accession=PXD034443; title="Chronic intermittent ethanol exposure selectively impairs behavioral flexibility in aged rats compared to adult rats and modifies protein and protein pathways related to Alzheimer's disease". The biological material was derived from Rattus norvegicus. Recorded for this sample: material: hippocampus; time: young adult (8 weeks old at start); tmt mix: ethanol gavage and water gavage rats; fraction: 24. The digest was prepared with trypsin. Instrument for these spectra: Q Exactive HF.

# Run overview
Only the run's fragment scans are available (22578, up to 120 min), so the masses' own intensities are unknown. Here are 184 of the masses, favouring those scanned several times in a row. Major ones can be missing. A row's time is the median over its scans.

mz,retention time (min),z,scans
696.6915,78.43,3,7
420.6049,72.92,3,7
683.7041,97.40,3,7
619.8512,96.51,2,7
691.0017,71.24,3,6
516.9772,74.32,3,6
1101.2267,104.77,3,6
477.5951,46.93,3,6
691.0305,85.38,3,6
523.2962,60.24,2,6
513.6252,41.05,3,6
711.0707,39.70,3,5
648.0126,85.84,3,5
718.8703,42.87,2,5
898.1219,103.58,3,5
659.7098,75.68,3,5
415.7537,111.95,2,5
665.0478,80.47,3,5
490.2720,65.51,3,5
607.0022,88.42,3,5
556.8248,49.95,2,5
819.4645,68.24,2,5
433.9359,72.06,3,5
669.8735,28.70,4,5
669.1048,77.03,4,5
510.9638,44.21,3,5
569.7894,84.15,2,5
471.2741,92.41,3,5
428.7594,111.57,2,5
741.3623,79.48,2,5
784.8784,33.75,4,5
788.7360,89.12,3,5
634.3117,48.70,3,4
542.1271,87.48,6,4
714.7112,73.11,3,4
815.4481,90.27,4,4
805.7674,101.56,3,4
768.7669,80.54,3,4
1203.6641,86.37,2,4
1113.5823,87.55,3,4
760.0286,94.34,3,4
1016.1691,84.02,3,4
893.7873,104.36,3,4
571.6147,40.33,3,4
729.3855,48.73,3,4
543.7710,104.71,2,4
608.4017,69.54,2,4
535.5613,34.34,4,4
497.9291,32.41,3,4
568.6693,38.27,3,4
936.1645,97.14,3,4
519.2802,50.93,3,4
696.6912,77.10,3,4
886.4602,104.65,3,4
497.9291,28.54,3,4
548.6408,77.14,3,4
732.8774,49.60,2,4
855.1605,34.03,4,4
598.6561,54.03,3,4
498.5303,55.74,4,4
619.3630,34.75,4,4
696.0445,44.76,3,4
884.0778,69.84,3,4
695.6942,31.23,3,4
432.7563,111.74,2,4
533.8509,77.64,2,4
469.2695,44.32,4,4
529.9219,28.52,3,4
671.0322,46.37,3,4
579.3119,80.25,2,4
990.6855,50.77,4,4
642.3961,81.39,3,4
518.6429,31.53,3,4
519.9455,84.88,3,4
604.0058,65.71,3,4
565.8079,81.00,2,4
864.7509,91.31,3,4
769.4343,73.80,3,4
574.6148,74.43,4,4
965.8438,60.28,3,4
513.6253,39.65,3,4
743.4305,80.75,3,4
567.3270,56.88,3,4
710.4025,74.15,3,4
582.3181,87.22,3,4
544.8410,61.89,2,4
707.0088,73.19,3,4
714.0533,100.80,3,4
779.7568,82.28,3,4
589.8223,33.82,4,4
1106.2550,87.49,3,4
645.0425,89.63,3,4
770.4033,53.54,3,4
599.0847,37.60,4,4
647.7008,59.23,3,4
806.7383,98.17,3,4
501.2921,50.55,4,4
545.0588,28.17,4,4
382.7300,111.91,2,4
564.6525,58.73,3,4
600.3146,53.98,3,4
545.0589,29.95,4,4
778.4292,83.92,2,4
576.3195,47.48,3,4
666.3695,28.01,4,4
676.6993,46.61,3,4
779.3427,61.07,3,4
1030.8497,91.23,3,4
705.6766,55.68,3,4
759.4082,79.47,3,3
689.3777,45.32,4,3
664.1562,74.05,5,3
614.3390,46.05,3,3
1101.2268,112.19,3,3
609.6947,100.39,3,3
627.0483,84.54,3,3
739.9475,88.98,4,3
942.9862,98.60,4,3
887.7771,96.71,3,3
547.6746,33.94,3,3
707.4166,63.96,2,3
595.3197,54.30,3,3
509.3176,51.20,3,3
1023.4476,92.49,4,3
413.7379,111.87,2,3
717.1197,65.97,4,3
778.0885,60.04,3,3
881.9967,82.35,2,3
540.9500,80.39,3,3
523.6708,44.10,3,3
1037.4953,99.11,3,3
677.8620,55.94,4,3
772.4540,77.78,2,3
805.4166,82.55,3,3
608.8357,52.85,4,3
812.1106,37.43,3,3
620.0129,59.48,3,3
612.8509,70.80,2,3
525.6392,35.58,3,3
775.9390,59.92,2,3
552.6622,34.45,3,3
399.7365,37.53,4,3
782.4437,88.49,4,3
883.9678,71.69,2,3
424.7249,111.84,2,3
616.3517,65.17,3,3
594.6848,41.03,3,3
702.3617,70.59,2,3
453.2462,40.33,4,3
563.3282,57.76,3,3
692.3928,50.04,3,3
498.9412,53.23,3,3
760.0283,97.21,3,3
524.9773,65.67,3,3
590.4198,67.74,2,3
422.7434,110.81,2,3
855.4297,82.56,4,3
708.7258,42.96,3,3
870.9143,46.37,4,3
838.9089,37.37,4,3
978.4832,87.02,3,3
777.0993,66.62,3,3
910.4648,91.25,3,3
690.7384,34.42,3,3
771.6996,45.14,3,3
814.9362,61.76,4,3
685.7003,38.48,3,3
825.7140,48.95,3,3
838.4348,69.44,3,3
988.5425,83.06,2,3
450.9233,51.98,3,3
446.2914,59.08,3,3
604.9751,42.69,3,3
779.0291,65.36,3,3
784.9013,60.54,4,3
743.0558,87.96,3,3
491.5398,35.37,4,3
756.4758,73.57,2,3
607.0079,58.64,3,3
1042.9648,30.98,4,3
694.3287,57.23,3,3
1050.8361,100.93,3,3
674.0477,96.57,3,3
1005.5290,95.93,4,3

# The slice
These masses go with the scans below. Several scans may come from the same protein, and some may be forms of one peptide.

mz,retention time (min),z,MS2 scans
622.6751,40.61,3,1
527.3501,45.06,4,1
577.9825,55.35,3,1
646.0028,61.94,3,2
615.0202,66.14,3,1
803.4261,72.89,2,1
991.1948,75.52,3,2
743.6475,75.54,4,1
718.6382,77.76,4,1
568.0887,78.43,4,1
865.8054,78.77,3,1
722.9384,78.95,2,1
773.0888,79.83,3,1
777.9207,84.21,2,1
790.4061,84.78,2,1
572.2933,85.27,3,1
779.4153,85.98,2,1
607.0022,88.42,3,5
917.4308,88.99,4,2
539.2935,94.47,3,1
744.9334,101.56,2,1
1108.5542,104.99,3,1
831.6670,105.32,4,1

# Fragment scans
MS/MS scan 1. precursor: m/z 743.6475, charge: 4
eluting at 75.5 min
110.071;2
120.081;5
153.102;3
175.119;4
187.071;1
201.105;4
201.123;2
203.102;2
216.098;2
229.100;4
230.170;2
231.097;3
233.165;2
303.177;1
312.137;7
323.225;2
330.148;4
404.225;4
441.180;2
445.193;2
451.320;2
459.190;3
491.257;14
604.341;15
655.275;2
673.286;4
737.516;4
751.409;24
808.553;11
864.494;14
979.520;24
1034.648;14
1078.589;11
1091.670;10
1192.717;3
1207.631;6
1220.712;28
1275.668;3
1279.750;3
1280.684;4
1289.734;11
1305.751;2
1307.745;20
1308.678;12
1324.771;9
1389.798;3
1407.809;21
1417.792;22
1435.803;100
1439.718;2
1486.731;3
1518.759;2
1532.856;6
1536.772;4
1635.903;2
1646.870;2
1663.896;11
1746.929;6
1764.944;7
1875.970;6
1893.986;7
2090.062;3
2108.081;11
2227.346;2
Ion assignments: 175.12 = y1, 303.18 = y2, 404.23 = y3, 491.26 = y4, 604.34 = y5, 751.41 = y6, 864.49 = y7, 979.52 = y8, 1078.59 = y9, 1207.63 = y10, 1308.68 = y11, 1439.72 = y12, 1536.77 = y13, 737.52 = b1, 808.55 = b2, 1034.65 = b4, 1091.67 = b5, 1220.71 = b6, 1307.75 = b7, 1435.80 = b8, 1532.86 = b9, 1663.90 = b10, 1764.94 = b11, 1893.99 = b12, 2108.08 = b14, 1518.76 = y13-H2O, 1289.73 = b7-H2O, 1417.79 = b8-H2O, 1646.87 = b10-NH3, 1746.93 = b11-H2O, 1875.97 = b12-H2O, 2090.06 = b14-H2O, 1275.67 = b18-H2O(2+), 1192.72 = a6, 1279.75 = a7, 1407.81 = a8, 1635.90 = a10, 187.07 = int EG, 201.11 = int PM-CO, 201.12 = int IS, 203.10 = int TE-CO, 216.10 = int SQ, 229.10 = int PM, 231.10 = int TE, 312.14 = int PMT-H2O, 330.15 = int PMT, 445.19 = int TEVD, 459.19 = int PMTE, 673.29 = int PMTEVD, 120.08 = F immonium
Sequence: (tmtpro)-K(tmtpro)APEGESQPMTEVDLFISTQR
Conf.: 0.99
Protein: Amyloid-beta A4 precursor protein-binding family A member 1 (Apba1, O35430)

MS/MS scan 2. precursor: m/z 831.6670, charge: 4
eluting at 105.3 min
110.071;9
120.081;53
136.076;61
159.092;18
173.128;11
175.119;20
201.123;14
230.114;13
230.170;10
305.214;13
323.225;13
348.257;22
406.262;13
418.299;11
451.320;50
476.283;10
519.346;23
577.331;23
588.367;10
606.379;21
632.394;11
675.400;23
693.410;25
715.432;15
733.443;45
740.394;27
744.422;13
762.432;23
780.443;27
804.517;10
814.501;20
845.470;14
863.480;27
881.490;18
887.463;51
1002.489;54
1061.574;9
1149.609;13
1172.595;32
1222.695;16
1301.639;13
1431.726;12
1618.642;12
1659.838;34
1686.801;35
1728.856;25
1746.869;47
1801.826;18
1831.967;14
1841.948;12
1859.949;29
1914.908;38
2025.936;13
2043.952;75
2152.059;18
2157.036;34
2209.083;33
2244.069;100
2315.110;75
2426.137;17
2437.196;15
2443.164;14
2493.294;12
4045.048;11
Ion assignments: 175.12 = y1, 476.28 = y4, 577.33 = y5, 740.39 = y6, 887.46 = y7, 1002.49 = y8, 1172.60 = y10, 1301.64 = y11, 1801.83 = y15, 1914.91 = y16, 2043.95 = y17, 2157.04 = y18, 2244.07 = y19, 2315.11 = y20, 2443.16 = y21, 406.26 = b1, 519.35 = b2, 606.38 = b3, 693.41 = b4, 780.44 = b5, 881.49 = b6, 1659.84 = b13, 1746.87 = b14, 1859.95 = b15, 2152.06 = b17, 2209.08 = b18, 2437.20 = b20, 2025.94 = y17-H2O, 2426.14 = y21-NH3, 588.37 = b3-H2O, 675.40 = b4-H2O, 762.43 = b5-H2O, 863.48 = b6-H2O, 1149.61 = b9-H2O, 1728.86 = b14-H2O, 1841.95 = b15-H2O, 1831.97 = a15, 173.13 = int LS-CO, 201.12 = int LS, 230.11 = int TQ, 120.08 = F immonium, 136.08 = Y immonium, 305.21 = tag ion
Sequence: (tmtpro)-TLSSSTQASIEIDSLYEGIDFYTSITR + a sodium ion in place of a proton (+21.982 Da) (site open)
Conf.: 0.90
Protein: Heat shock cognate 71 kDa protein (Hspa8, P63018)

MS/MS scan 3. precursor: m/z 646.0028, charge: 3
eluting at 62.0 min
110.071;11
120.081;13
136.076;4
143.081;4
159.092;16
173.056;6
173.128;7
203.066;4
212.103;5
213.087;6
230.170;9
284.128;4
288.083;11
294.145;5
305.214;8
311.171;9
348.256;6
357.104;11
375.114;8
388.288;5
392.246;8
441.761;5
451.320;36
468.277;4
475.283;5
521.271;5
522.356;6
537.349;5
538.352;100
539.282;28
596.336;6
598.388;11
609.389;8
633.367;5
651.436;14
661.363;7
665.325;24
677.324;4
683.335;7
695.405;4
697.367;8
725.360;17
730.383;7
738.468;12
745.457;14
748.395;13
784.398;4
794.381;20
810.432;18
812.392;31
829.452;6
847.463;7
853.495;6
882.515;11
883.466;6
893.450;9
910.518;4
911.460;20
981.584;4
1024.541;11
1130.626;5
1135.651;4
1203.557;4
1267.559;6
Ion assignments: 451.32 = y1, 538.35 = y2, 651.44 = y3, 738.47 = y4, 853.50 = y5, 910.52 = y6, 392.25 = b1, 539.28 = b2, 725.36 = b3, 812.39 = b4, 911.46 = b5, 475.28 = b2-CH4SO, 521.27 = b2-H2O, 661.36 = b3-CH4SO, 748.40 = b4-CH4SO, 794.38 = b4-H2O, 847.46 = b5-CH4SO, 893.45 = b5-H2O, 1267.56 = b9-H2O, 697.37 = a3, 784.40 = a4, 883.47 = a5, 173.06 = int N(deam)G, 203.07 = int DS, 288.08 = int N(deam)GD, 375.11 = int N(deam)GDS, 159.09 = W immonium, 305.21 = tag ion
Sequence: (tmtpro)-SM(ox)WSVN(deam)GDSISK(tmtpro)
Conf.: 0.98
Protein: Synaptojanin-1 (Synj1, Q62910)

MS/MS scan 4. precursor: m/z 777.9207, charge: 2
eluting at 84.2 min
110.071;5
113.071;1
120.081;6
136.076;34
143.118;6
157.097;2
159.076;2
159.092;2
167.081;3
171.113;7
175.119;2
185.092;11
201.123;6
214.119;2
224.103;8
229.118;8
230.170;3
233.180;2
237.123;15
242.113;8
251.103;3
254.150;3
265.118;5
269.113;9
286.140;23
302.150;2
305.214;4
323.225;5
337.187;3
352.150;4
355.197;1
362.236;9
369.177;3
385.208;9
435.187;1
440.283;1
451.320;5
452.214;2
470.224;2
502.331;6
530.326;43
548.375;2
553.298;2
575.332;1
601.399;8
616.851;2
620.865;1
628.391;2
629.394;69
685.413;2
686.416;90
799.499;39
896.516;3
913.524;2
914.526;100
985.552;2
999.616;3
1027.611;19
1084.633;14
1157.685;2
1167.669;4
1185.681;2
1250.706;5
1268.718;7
Ion assignments: 269.11 = y2, 362.24 = b1, 530.33 = b3, 629.39 = b4, 686.42 = b5, 799.50 = b6, 914.53 = b7, 1027.61 = b8, 1084.63 = b9, 1185.68 = b10, 251.10 = y2-H2O, 352.15 = y3-H2O, 896.52 = b7-H2O, 1167.67 = b10-H2O, 1268.72 = b11-H2O, 502.33 = a3, 601.40 = a4, 999.62 = a8, 1157.69 = a10, 143.12 = int AV-CO, 157.10 = int VG, 159.08 = int GT, 171.11 = int AV, 201.12 = int ID-CO, 229.12 = int ID, 237.12 = int TY-CO, 265.12 = int TY, 286.14 = int GID, 385.21 = int VGID, 553.30 = int PAVGID, 136.08 = Y immonium, 305.21 = tag ion
Sequence: (tmtpro)-GPAVGIDLGTTYS
Conf.: 0.99
Protein: Heat shock cognate 71 kDa protein (Hspa8, P63018)

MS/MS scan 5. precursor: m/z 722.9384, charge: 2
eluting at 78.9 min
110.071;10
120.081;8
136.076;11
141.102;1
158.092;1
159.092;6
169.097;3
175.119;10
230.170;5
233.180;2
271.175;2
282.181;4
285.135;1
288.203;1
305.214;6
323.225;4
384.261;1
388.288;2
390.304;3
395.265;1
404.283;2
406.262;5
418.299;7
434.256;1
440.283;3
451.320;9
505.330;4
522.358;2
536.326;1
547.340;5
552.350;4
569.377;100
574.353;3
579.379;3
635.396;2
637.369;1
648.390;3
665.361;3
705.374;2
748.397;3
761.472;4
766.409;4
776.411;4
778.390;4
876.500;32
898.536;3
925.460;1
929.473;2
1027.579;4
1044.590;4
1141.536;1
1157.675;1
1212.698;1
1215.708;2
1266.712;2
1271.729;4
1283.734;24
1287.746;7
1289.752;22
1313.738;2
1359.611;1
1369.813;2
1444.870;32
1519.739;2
Ion assignments: 175.12 = y1, 288.20 = y2, 569.38 = y5, 898.54 = y8, 1027.58 = y9, 418.30 = b1, 547.34 = b2, 648.39 = b3, 761.47 = b4, 876.50 = b5, 1044.59 = b7, 1157.68 = b8, 158.09 = y1-NH3, 271.18 = y2-NH3, 384.26 = y3-NH3, 552.35 = y5-NH3, 390.30 = a1, 1444.87 = parent, 141.10 = int PA-CO, 169.10 = int PA, 282.18 = int PAL, 395.27 = int PALI, 305.21 = tag ion
Sequence: (tmtpro)-IETLDPALIR
Conf.: 0.99
Protein: 26S proteasome regulatory subunit 4 (Psmc1, P62193)

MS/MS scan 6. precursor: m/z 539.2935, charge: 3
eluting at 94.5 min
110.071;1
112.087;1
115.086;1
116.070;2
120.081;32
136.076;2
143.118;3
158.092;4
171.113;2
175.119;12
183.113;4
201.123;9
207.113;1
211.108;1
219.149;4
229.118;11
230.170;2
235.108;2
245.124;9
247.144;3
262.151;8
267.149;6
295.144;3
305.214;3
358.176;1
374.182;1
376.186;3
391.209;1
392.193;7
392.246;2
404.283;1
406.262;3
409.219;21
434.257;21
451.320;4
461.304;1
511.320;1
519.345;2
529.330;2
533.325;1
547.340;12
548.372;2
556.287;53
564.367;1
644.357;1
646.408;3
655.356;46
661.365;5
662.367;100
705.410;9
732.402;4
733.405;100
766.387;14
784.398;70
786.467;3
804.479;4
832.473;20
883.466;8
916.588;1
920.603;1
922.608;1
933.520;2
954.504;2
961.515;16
Ion assignments: 175.12 = y1, 262.15 = y2, 409.22 = y3, 556.29 = y4, 655.36 = y5, 784.40 = y6, 883.47 = y7, 954.50 = y8, 434.26 = b1, 547.34 = b2, 662.37 = b3, 733.41 = b4, 832.47 = b5, 961.52 = b6, 158.09 = y1-NH3, 245.12 = y2-NH3, 391.21 = y3-H2O, 392.19 = y3-NH3, 766.39 = y6-H2O, 529.33 = b2-H2O, 644.36 = b3-H2O, 406.26 = a1, 519.35 = a2, 705.41 = a4, 804.48 = a5, 933.52 = a6, 143.12 = int AV-CO, 171.11 = int AV, 201.12 = int LD-CO, 207.11 = int FS-CO, 219.15 = int VF-CO, 229.12 = int LD, 235.11 = int FS, 247.14 = int VF, 267.15 = int FF-CO, 295.14 = int FF, 358.18 = int EVF-H2O, 376.19 = int EVF, 112.09 = R-NH3 immonium, 120.08 = F immonium, 305.21 = tag ion
Sequence: (tmtpro)-ELDAVEVFFSR
Conf.: 0.99
Protein: Alpha/beta hydrolase domain-containing protein 17C (Abhd17c, B5DFK7)

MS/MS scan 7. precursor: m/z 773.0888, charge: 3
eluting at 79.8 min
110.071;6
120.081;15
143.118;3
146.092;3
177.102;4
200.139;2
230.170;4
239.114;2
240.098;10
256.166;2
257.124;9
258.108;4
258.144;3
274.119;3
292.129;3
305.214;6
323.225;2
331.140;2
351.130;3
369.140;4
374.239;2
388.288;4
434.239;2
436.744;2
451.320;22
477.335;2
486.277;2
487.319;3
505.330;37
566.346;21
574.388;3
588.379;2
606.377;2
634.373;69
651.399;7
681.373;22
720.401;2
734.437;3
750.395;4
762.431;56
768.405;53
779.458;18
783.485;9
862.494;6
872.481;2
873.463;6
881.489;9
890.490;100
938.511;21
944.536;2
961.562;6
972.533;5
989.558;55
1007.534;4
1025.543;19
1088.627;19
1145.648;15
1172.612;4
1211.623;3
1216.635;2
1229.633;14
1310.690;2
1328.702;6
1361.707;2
Ion assignments: 451.32 = y1, 566.35 = y2, 681.37 = y3, 768.41 = y4, 881.49 = y5, 938.51 = y6, 1025.54 = y7, 1172.61 = y8, 1229.63 = y9, 1328.70 = y10, 505.33 = b2, 634.37 = b3, 762.43 = b4, 890.49 = b5, 989.56 = b6, 1088.63 = b7, 1145.65 = b8, 750.40 = y4-H2O, 1007.53 = y7-H2O, 1211.62 = y9-H2O, 1310.69 = y10-H2O, 487.32 = b2-H2O, 872.48 = b5-H2O, 873.46 = b5-NH3, 972.53 = b6-NH3, 477.34 = a2, 606.38 = a3, 734.44 = a4, 862.49 = a5, 961.56 = a6, 240.10 = int EQ-H2O, 256.17 = int VVG, 257.12 = int QQ, 258.11 = int EQ, 258.14 = int SGL, 274.12 = int GFS-H2O, 292.13 = int GFS, 120.08 = F immonium, 305.21 = tag ion
Sequence: (tmtpro)-SIEQQVVGFSGLSDDK(tmtpro)
Conf.: 0.99
Protein: BAG family molecular chaperone regulator 5 (Bag5, Q5QJC9)

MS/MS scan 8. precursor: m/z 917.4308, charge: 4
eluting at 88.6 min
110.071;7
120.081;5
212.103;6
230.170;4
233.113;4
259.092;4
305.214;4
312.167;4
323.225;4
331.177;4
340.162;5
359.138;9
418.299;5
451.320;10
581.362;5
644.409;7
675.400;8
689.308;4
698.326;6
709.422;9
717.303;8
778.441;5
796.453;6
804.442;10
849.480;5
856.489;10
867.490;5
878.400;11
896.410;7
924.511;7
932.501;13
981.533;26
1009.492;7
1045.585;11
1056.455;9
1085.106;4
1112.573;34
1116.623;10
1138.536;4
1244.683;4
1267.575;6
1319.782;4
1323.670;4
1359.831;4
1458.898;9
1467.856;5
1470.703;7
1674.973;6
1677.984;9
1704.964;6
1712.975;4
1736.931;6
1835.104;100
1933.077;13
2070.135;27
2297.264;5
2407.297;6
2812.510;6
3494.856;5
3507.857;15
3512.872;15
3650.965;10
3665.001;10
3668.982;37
Ion assignments: 233.11 = y2, 418.30 = b1, 581.36 = b2, 709.42 = b3, 796.45 = b4, 867.49 = b5, 924.51 = b6, 981.53 = b7, 1112.57 = b8, 1323.67 = b11, 1470.70 = b12, 778.44 = b4-H2O, 849.48 = b5-H2O, 212.10 = int PGG, 340.16 = int PGGGA, 359.14 = int PGGM(ox), 120.08 = F immonium, 305.21 = tag ion
Sequence: (tmtpro)-LYQSAGGMPGGM(ox)PGGFPGGGAPPSGGASSGPTIEEVD
Conf.: 0.90
Protein: Heat shock cognate 71 kDa protein (Hspa8, P63018)

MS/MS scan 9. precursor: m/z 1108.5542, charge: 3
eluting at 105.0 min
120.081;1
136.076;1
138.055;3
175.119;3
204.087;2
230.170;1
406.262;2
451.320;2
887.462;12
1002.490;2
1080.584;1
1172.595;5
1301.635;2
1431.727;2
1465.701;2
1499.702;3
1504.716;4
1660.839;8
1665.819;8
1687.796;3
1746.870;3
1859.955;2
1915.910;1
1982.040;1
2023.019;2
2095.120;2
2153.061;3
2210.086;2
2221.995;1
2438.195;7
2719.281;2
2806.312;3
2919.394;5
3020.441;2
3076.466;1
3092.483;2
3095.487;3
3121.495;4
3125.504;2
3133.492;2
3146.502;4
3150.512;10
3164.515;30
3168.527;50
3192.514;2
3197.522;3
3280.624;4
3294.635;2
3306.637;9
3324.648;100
Ion assignments: 175.12 = y1, 887.46 = y7, 1002.49 = y8, 1172.60 = y10, 1301.64 = y11, 406.26 = b1, 1080.58 = b8, 1431.73 = b11, 1746.87 = b14, 1859.96 = b15, 2023.02 = b16, 120.08 = F immonium, 136.08 = Y immonium
Sequence: (tmtpro)-TLSSSTQASIEIDSLYEGIDFYTSITR with a sodium ion in place of a proton (+21.982 Da); the site is not settled
Conf.: 0.40
Protein: Heat shock cognate 71 kDa protein (Hspa8, P63018), if the peptide is right

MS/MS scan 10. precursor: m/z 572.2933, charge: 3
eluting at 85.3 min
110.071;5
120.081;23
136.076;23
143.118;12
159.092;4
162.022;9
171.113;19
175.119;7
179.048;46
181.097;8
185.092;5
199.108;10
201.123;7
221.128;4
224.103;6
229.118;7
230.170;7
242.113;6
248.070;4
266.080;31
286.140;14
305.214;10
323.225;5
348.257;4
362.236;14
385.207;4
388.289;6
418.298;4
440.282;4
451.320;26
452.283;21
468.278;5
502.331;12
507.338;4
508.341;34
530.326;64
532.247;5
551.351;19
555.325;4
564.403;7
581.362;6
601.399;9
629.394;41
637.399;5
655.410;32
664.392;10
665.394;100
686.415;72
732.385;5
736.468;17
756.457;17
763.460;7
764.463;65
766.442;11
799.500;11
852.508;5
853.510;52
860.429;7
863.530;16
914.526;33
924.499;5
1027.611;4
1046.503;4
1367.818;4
Relative to scan 4, this peptide measures about 160.03 Da heavier. The peaks in common include scan 4's b1, b3, b4, b5, b6, b7 and b8.
Ion assignments: 179.05 = y1, 266.08 = y2, 362.24 = b1, 530.33 = b3, 629.39 = b4, 686.42 = b5, 799.50 = b6, 914.53 = b7, 1027.61 = b8, 248.07 = y2-H2O, 502.33 = a3, 601.40 = a4, 286.14 = int GID, 385.21 = int VGID, 136.08 = Y immonium, 305.21 = tag ion
Sequence: (tmtpro)-GPAVGIDLGTTYSC(cam)
Conf.: 0.99
Protein: Heat shock cognate 71 kDa protein (Hspa8, P63018)

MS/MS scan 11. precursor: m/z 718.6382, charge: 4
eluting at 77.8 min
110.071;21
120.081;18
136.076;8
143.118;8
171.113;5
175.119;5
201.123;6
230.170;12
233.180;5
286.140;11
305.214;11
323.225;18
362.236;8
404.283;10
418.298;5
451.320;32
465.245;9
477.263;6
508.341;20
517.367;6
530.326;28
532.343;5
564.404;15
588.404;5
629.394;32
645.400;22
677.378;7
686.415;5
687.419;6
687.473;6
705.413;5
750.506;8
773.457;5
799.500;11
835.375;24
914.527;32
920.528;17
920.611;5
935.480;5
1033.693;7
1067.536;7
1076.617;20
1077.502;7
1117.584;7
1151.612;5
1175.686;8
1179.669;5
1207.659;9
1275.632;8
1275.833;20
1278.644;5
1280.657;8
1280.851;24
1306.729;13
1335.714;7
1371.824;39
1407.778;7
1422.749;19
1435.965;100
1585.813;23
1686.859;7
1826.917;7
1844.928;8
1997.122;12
Relative to scan 10, the neutral mass is about 1156.67 Da heavier. Shared peaks include that scan's b1, b3, b4, b5, b6 and b7. Moved by the same mass: scan 10's y1 to 1335.71 (y9 here), y2 to 1422.75 (y10 here).
Ion assignments: 451.32 = y1, 508.34 = y2, 645.40 = y3, 773.46 = y4, 920.53 = y5, 1076.62 = y7, 1175.69 = y8, 1335.71 = y9, 1422.75 = y10, 1585.81 = y11, 1686.86 = y12, 1844.93 = y14, 362.24 = b1, 530.33 = b3, 629.39 = b4, 686.42 = b5, 799.50 = b6, 914.53 = b7, 1826.92 = y14-H2O, 143.12 = int AV-CO, 171.11 = int AV, 286.14 = int GID, 110.07 = H immonium, 120.08 = F immonium, 136.08 = Y immonium, 305.21 = tag ion
Sequence: (tmtpro)-GPAVGIDLGTTYSC(cam)VGVFQHGK(tmtpro)
Conf.: 0.99
Protein: Heat shock cognate 71 kDa protein (Hspa8, P63018)

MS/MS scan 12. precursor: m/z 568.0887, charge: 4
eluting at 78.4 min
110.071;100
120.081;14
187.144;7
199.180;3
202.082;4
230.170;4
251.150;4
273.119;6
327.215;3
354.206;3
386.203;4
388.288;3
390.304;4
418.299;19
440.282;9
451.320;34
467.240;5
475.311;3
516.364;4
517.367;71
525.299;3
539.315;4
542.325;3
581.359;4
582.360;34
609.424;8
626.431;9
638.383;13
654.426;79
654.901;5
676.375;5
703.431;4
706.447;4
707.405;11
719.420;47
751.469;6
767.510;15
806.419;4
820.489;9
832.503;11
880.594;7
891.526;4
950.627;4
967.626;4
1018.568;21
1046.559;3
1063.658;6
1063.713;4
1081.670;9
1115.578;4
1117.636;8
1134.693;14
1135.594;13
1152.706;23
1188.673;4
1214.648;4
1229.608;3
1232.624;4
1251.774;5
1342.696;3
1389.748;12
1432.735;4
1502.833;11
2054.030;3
Ion assignments: 451.32 = y1, 582.36 = y2, 719.42 = y3, 832.50 = y4, 1018.57 = y6, 1117.64 = y7, 1188.67 = y8, 1389.75 = y10, 1502.83 = y11, 539.32 = y12(3+), 418.30 = b1, 517.37 = b2, 654.43 = b3, 767.51 = b4, 880.59 = b5, 967.63 = b6, 1081.67 = b7, 1152.71 = b8, 1251.77 = b9, 654.90 = b10(2+), 475.31 = b6-H2O(2+), 1063.66 = b7-H2O, 1134.69 = b8-H2O, 390.30 = a1, 626.43 = a3, 202.08 = int SN, 251.15 = int HI, 273.12 = int SNA, 386.20 = int LSNA, 110.07 = H immonium
Sequence: (tmtpro)-IVHILSNAVGEIHMK(tmtpro)
Conf.: 0.99
Protein: Amyloid-beta A4 precursor protein-binding family A member 1 (Apba1, O35430)

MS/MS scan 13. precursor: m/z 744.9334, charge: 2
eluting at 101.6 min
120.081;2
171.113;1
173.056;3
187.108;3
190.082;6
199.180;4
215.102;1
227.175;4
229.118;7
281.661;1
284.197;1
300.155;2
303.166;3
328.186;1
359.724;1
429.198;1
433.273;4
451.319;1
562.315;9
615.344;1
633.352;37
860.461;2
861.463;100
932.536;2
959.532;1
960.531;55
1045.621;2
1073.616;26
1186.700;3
Ion assignments: 190.08 = y2, 303.17 = y3, 433.27 = b1, 562.32 = b2, 633.35 = b3, 861.46 = b5, 960.53 = b6, 1073.62 = b7, 1186.70 = b8, 173.06 = y2-NH3, 615.34 = b3-H2O, 932.54 = a6, 1045.62 = a7, 171.11 = int LG, 187.11 = int DV-CO, 199.18 = int LL-CO, 215.10 = int DV, 227.18 = int LL, 229.12 = int ID, 284.20 = int LLG, 300.16 = int AID, 328.19 = int IDV, 429.20 = int EAID
Sequence: (tmtpro)-QEAIDVLLLGN
Conf.: 0.99
Protein: Synaptojanin-1 (Synj1, Q62910)

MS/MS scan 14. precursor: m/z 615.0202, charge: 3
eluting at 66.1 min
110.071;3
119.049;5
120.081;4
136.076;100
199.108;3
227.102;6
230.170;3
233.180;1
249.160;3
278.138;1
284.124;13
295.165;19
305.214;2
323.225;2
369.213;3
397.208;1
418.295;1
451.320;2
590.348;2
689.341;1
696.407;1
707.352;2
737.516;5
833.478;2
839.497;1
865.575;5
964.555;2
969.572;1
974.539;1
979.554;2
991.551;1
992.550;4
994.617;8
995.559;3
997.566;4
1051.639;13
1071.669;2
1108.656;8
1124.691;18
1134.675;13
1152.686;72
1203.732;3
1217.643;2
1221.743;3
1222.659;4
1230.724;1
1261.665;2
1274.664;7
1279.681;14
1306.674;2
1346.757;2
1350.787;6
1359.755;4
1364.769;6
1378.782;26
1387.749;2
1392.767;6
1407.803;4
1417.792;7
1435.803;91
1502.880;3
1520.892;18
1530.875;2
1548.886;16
Ion assignments: 295.17 = y2, 737.52 = b1, 865.58 = b2, 994.62 = b3, 1051.64 = b4, 1152.69 = b5, 1378.78 = b7, 1435.80 = b8, 1548.89 = b9, 1134.68 = b5-H2O, 1417.79 = b8-H2O, 1530.88 = b9-H2O, 1124.69 = a5, 1350.79 = a7, 1407.80 = a8, 1520.89 = a9, 199.11 = int TP, 227.10 = int PE, 284.12 = int PEG, 397.21 = int PEGL, 136.08 = Y immonium, 305.21 = tag ion
Sequence: (tmtpro)-K(tmtpro)QEGTPEGLYL
Conf.: 0.99
Protein: 26S proteasome regulatory subunit 4 (Psmc1, P62193)

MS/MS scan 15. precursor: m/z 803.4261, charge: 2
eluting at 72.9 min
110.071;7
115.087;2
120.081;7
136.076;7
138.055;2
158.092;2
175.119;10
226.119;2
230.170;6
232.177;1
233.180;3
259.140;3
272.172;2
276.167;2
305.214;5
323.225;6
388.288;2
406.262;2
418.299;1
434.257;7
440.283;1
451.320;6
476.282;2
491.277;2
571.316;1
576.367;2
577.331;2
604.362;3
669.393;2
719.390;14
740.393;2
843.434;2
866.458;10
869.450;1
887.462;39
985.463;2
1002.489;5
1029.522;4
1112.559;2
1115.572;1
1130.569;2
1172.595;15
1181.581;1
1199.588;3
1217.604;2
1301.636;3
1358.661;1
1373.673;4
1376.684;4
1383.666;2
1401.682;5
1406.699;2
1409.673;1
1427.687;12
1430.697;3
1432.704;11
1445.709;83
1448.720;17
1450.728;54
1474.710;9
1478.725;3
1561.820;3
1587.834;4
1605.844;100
Compared with scan 2, this peptide measures about 1717.80 Da lighter. The peaks in common include scan 2's y1, y4, y5, y6, y7, y8 and y10. Moved by the same mass: scan 2's b17 to 434.26 (b1 here), b18 to 491.28 (b2 here), b20 to 719.39 (b4 here).
Ion assignments: 175.12 = y1, 276.17 = y2, 476.28 = y4, 577.33 = y5, 740.39 = y6, 887.46 = y7, 1002.49 = y8, 1115.57 = y9, 1172.60 = y10, 434.26 = b1, 491.28 = b2, 604.36 = b3, 719.39 = b4, 866.46 = b5, 1029.52 = b6, 1130.57 = b7, 1217.60 = b8, 158.09 = y1-NH3, 259.14 = y2-NH3, 869.45 = y7-H2O, 985.46 = y8-NH3, 1112.56 = b7-H2O, 1199.59 = b8-H2O, 406.26 = a1, 576.37 = a3, 1605.84 = parent, 120.08 = F immonium, 136.08 = Y immonium, 305.21 = tag ion
Sequence: (tmtpro)-EGIDFYTSITR
Conf.: 0.99
Protein: Heat shock cognate 71 kDa protein (Hspa8, P63018) (or a close relative)

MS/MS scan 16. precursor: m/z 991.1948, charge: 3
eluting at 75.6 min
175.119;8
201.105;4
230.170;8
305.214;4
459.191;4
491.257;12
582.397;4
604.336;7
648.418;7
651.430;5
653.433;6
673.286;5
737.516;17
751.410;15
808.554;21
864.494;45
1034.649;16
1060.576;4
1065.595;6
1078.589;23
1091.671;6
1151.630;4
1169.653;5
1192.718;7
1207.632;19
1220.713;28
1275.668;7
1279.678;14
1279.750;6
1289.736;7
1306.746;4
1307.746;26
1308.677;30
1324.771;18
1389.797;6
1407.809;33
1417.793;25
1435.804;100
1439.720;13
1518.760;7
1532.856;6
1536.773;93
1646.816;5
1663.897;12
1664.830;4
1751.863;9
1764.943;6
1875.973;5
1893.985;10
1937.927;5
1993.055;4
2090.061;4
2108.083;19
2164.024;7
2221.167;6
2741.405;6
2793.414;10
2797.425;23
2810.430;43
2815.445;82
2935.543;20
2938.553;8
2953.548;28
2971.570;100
The same neutral mass as scan 1, at another charge and at about the same time. The peaks in common include that scan's y5, y6, y7, y9, y10, y11, y12 and y13.
Ion assignments: 175.12 = y1, 491.26 = y4, 604.34 = y5, 751.41 = y6, 864.49 = y7, 1078.59 = y9, 1207.63 = y10, 1308.68 = y11, 1439.72 = y12, 1536.77 = y13, 1664.83 = y14, 1751.86 = y15, 1937.93 = y17, 2164.02 = y19, 737.52 = b1, 808.55 = b2, 1034.65 = b4, 1091.67 = b5, 1220.71 = b6, 1307.75 = b7, 1435.80 = b8, 1532.86 = b9, 1663.90 = b10, 1764.94 = b11, 1893.99 = b12, 1993.06 = b13, 2108.08 = b14, 2221.17 = b15, 1060.58 = y9-H2O, 1518.76 = y13-H2O, 1646.82 = y14-H2O, 1289.74 = b7-H2O, 1417.79 = b8-H2O, 1875.97 = b12-H2O, 2090.06 = b14-H2O, 1275.67 = b18-H2O(2+), 1192.72 = a6, 1279.75 = a7, 1407.81 = a8, 2971.57 = parent, 459.19 = int PMTE, 673.29 = int PMTEVD, 305.21 = tag ion
Sequence: (tmtpro)-K(tmtpro)APEGESQPMTEVDLFISTQR
Conf.: 0.99
Protein: Amyloid-beta A4 precursor protein-binding family A member 1 (Apba1, O35430)

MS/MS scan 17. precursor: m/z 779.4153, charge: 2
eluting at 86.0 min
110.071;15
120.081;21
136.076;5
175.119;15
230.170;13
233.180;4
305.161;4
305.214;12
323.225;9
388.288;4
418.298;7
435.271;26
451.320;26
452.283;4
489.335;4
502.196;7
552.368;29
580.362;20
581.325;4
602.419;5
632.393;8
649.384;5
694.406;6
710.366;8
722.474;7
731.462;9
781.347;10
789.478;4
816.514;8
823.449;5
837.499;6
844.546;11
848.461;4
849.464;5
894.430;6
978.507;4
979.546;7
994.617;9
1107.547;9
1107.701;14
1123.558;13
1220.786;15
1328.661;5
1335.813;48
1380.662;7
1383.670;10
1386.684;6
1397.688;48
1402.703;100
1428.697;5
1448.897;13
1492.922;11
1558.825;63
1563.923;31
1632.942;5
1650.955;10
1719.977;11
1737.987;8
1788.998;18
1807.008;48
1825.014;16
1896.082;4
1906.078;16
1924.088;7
Ion assignments: 175.12 = y1, 435.27 = y3, 848.46 = y7, 452.28 = b1, 581.33 = b2, 710.37 = b3, 823.45 = b4, 1123.56 = b7, 305.16 = y2-NH3, 120.08 = F immonium, 305.21 = tag ion
Sequence: (tmtpro)-FEELNADLFR
Conf.: 0.90
Protein: Heat shock cognate 71 kDa protein (Hspa8, P63018) (or a close relative)

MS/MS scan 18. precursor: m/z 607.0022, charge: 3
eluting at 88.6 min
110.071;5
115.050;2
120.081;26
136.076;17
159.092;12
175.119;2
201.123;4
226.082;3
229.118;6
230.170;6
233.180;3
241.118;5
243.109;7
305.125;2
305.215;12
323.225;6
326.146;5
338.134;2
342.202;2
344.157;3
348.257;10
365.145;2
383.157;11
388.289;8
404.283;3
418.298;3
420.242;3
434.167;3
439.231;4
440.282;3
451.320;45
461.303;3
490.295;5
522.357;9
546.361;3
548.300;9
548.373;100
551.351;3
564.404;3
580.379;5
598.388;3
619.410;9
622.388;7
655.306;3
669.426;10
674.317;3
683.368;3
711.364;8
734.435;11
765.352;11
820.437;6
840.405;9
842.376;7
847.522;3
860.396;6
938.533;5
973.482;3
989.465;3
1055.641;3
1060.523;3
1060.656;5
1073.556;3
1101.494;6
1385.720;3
Ion assignments: 451.32 = y1, 548.37 = y2, 619.41 = y3, 734.44 = y4, 847.52 = y5, 243.11 = b2, 344.16 = b3, 226.08 = b2-NH3, 326.15 = b3-H2O, 439.23 = b4-H2O, 655.31 = b6-H2O, 201.12 = int LD-CO, 229.12 = int LD, 342.20 = int LLD, 159.09 = W immonium, 305.22 = tag ion
Sequence: NQTLTDWLLDAPK(tmtpro)
Conf.: 0.99
Protein: Synaptojanin-1 (Synj1, Q62910)

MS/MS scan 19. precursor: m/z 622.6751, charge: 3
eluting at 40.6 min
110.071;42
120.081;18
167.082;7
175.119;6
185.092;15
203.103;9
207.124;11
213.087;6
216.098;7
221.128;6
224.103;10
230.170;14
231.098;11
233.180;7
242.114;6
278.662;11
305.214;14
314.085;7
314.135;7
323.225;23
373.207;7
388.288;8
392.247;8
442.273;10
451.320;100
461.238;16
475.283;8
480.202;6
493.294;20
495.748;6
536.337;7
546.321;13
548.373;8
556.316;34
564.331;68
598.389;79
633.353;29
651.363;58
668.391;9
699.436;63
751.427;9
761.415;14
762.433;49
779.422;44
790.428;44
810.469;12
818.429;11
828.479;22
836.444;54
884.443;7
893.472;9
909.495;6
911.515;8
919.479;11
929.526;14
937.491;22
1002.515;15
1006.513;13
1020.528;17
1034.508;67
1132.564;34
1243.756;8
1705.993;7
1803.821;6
Ion assignments: 451.32 = y1, 598.39 = y2, 699.44 = y3, 828.48 = y4, 929.53 = y5, 392.25 = b1, 493.29 = b2, 564.33 = b3, 651.36 = b4, 779.42 = b5, 836.44 = b6, 937.49 = b7, 810.47 = y4-H2O, 911.52 = y5-H2O, 475.28 = b2-H2O, 546.32 = b3-H2O, 633.35 = b4-H2O, 761.42 = b5-H2O, 818.43 = b6-H2O, 919.48 = b7-H2O, 1020.53 = b8-H2O, 536.34 = a3, 751.43 = a5, 909.50 = a7, 185.09 = int TT-H2O, 203.10 = int TT, 213.09 = int TE-H2O, 216.10 = int SQ, 231.10 = int TE, 120.08 = F immonium, 305.21 = tag ion
Sequence: (tmtpro)-STASQGTTETFK(tmtpro)
Conf.: 0.99
Protein: NAC alpha domain containing (Nacad, A0ABK0L8A8)

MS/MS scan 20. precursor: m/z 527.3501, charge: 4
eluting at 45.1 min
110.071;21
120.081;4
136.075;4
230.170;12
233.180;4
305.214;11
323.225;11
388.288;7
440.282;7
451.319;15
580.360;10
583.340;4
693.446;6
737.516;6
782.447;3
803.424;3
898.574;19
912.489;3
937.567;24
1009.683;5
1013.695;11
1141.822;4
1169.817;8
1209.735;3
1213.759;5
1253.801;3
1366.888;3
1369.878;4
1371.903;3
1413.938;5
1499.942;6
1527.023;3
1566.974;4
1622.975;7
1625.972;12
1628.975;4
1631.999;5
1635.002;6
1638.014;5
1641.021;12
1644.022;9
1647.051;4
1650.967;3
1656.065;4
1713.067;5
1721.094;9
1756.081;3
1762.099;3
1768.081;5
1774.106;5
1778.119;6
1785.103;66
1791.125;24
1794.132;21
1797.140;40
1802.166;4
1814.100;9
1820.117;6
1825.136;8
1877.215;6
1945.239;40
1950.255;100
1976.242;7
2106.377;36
Ion assignments: 451.32 = y1, 580.36 = y2, 693.45 = y3, 937.57 = y5, 1369.88 = y6, 737.52 = b1, 1169.82 = b2, 1413.94 = b4, 1527.02 = b5, 1656.07 = b6, 1141.82 = a2, 2106.38 = parent, 120.08 = F immonium, 305.21 = tag ion
Sequence: (tmtpro)-K(tmtpro)K(tmtpro)PFIEK(tmtpro)
Conf.: 0.90
Protein: Protein LTV1 homolog (Ltv1, Q68FR7)

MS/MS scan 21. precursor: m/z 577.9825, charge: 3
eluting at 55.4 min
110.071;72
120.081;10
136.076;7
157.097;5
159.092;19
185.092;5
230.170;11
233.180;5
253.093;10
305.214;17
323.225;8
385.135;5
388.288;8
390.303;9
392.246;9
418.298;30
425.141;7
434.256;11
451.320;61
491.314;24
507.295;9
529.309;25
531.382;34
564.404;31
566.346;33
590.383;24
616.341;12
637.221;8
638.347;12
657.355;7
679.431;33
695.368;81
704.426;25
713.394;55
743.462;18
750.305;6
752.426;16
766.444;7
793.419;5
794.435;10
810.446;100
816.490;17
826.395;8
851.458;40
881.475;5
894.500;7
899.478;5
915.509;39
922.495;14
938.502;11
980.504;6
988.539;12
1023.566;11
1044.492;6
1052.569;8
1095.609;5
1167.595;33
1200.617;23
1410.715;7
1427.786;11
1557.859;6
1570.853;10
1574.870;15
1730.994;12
Ion assignments: 529.31 = y5, 616.34 = y6, 713.39 = y7, 810.45 = y8, 938.50 = y10, 434.26 = b1, 638.35 = b3, 695.37 = b4, 794.44 = b5, 851.46 = b6, 922.50 = b7, 793.42 = y8-NH3, 766.44 = a5, 894.50 = a7, 120.08 = F immonium, 305.21 = tag ion
Sequence: (tmtpro)-EFGGVGAPPSPGVTR
Conf.: 0.99
Protein: Synaptojanin-1 (Synj1, Q62910)

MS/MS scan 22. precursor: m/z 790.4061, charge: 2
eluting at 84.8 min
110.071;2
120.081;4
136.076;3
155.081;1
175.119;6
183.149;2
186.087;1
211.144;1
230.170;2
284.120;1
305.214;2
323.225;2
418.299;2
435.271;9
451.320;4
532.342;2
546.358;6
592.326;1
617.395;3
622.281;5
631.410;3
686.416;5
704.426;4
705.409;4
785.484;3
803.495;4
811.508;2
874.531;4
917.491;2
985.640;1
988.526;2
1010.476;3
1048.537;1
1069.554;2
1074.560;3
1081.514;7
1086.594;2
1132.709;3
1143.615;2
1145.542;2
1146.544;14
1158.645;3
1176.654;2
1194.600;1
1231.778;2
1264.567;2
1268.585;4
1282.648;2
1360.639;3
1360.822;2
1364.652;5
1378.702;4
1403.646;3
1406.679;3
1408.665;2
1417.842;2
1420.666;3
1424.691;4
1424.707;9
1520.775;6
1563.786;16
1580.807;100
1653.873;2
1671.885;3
Ion assignments: none made
Sequence: unidentified

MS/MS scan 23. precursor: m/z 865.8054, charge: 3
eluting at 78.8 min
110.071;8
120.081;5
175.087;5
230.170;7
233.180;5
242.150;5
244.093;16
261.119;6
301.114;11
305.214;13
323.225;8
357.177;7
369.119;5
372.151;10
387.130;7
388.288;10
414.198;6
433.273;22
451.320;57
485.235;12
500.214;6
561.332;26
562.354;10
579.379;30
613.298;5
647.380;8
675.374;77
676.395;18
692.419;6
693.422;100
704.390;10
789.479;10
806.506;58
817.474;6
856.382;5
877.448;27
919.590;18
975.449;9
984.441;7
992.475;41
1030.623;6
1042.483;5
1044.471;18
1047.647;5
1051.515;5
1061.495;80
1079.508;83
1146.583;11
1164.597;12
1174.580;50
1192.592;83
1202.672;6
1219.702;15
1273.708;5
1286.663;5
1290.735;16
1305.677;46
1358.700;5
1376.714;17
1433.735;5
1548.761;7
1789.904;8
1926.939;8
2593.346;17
Ion assignments: 451.32 = y1, 579.38 = y2, 693.42 = y3, 806.51 = y4, 919.59 = y5, 1047.65 = y6, 1219.70 = y8, 1290.74 = y9, 433.27 = b1, 561.33 = b2, 675.37 = b3, 877.45 = b4, 992.48 = b5, 1079.51 = b6, 1192.59 = b7, 1305.68 = b8, 1376.71 = b9, 1433.74 = b10, 1548.76 = b11, 1789.90 = b13, 562.35 = y2-NH3, 676.40 = y3-NH3, 789.48 = y4-NH3, 1030.62 = y6-NH3, 1202.67 = y8-NH3, 1273.71 = y9-NH3, 975.45 = b5-NH3, 1061.50 = b6-H2O, 1174.58 = b7-H2O, 1358.70 = b9-H2O, 647.38 = a3, 1051.52 = a6, 1164.60 = a7, 242.15 = int QL, 244.09 = int DQ, 301.11 = int GDQ, 357.18 = int DQL, 372.15 = int AGDQ, 414.20 = int GDQL, 305.21 = tag ion
Sequence: (tmtpro)-QQNW(ox)DSLIAGDQLINQK(tmtpro)
Conf.: 0.90
Protein: Synaptojanin-1 (Synj1, Q62910)

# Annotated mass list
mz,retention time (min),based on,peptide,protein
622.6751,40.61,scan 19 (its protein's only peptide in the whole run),(tmtpro)-STASQGTTETFK(tmtpro),Nacad (rests on one peptide)
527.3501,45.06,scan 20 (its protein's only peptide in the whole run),(tmtpro)-K(tmtpro)K(tmtpro)PFIEK(tmtpro),Ltv1 (rests on one peptide)
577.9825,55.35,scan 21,(tmtpro)-EFGGVGAPPSPGVTR,Synj1
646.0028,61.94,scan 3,(tmtpro)-SM(ox)WSVN(deam)GDSISK(tmtpro),Synj1
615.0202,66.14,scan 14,(tmtpro)-K(tmtpro)QEGTPEGLYL,Psmc1
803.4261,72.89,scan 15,(tmtpro)-EGIDFYTSITR,Hspa8 (or a close relative)
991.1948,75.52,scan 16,(tmtpro)-K(tmtpro)APEGESQPMTEVDLFISTQR,Apba1
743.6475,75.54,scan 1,(tmtpro)-K(tmtpro)APEGESQPMTEVDLFISTQR,Apba1
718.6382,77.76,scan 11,(tmtpro)-GPAVGIDLGTTYSC(cam)VGVFQHGK(tmtpro),Hspa8
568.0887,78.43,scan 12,(tmtpro)-IVHILSNAVGEIHMK(tmtpro),Apba1
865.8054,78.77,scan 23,(tmtpro)-QQNW(ox)DSLIAGDQLINQK(tmtpro),Synj1
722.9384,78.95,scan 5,(tmtpro)-IETLDPALIR,Psmc1
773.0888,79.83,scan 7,(tmtpro)-SIEQQVVGFSGLSDDK(tmtpro),Bag5
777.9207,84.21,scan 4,(tmtpro)-GPAVGIDLGTTYS,Hspa8
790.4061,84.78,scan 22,unlabelled,-
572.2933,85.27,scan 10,(tmtpro)-GPAVGIDLGTTYSC(cam),Hspa8
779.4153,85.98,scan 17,(tmtpro)-FEELNADLFR,Hspa8 (or a close relative)
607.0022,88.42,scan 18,NQTLTDWLLDAPK(tmtpro),Synj1
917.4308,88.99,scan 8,(tmtpro)-LYQSAGGMPGGM(ox)PGGFPGGGAPPSGGASSGPTIEEVD,Hspa8
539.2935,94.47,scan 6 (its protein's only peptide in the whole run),(tmtpro)-ELDAVEVFFSR,Abhd17c (rests on one peptide)
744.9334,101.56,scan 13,(tmtpro)-QEAIDVLLLGN,Synj1
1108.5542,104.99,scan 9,"(tmtpro)-TLSSSTQASIEIDSLYEGIDFYTSITR, carrying a sodium ion in place of a proton (+21.982 Da) at an undetermined site (only a guess)","Hspa8, if the peptide is right"
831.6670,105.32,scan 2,(tmtpro)-TLSSSTQASIEIDSLYEGIDFYTSITR with a sodium ion in place of a proton (+21.982 Da); the site is not settled,Hspa8

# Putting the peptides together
- Scans 1, 12 and 16: 2 peptides of Amyloid-beta A4 precursor protein-binding family A member 1 (Apba1, O35430). These scans cover residues 507-527 and 806-820 of its 839 residues.
- Scans 2, 4, 8, 10, 11, 15 and 17: 7 peptides of Heat shock cognate 71 kDa protein (Hspa8, P63018). These scans cover residues 4-25, 273-299, 302-311 and 610-646 of its 646 residues. 2 of the peptides could also come from a close relative. Scan 9 may belong here too.
- Scans 3, 13, 18, 21 and 23: 5 peptides of Synaptojanin-1 (Synj1, Q62910). These scans cover residues 427-438, 473-483, 555-567, 748-764 and 1138-1152 of its 1574 residues.
- Scans 5 and 14: 2 peptides of 26S proteasome regulatory subunit 4 (Psmc1, P62193). These scans cover residues 334-343 and 430-440 of its 440 residues.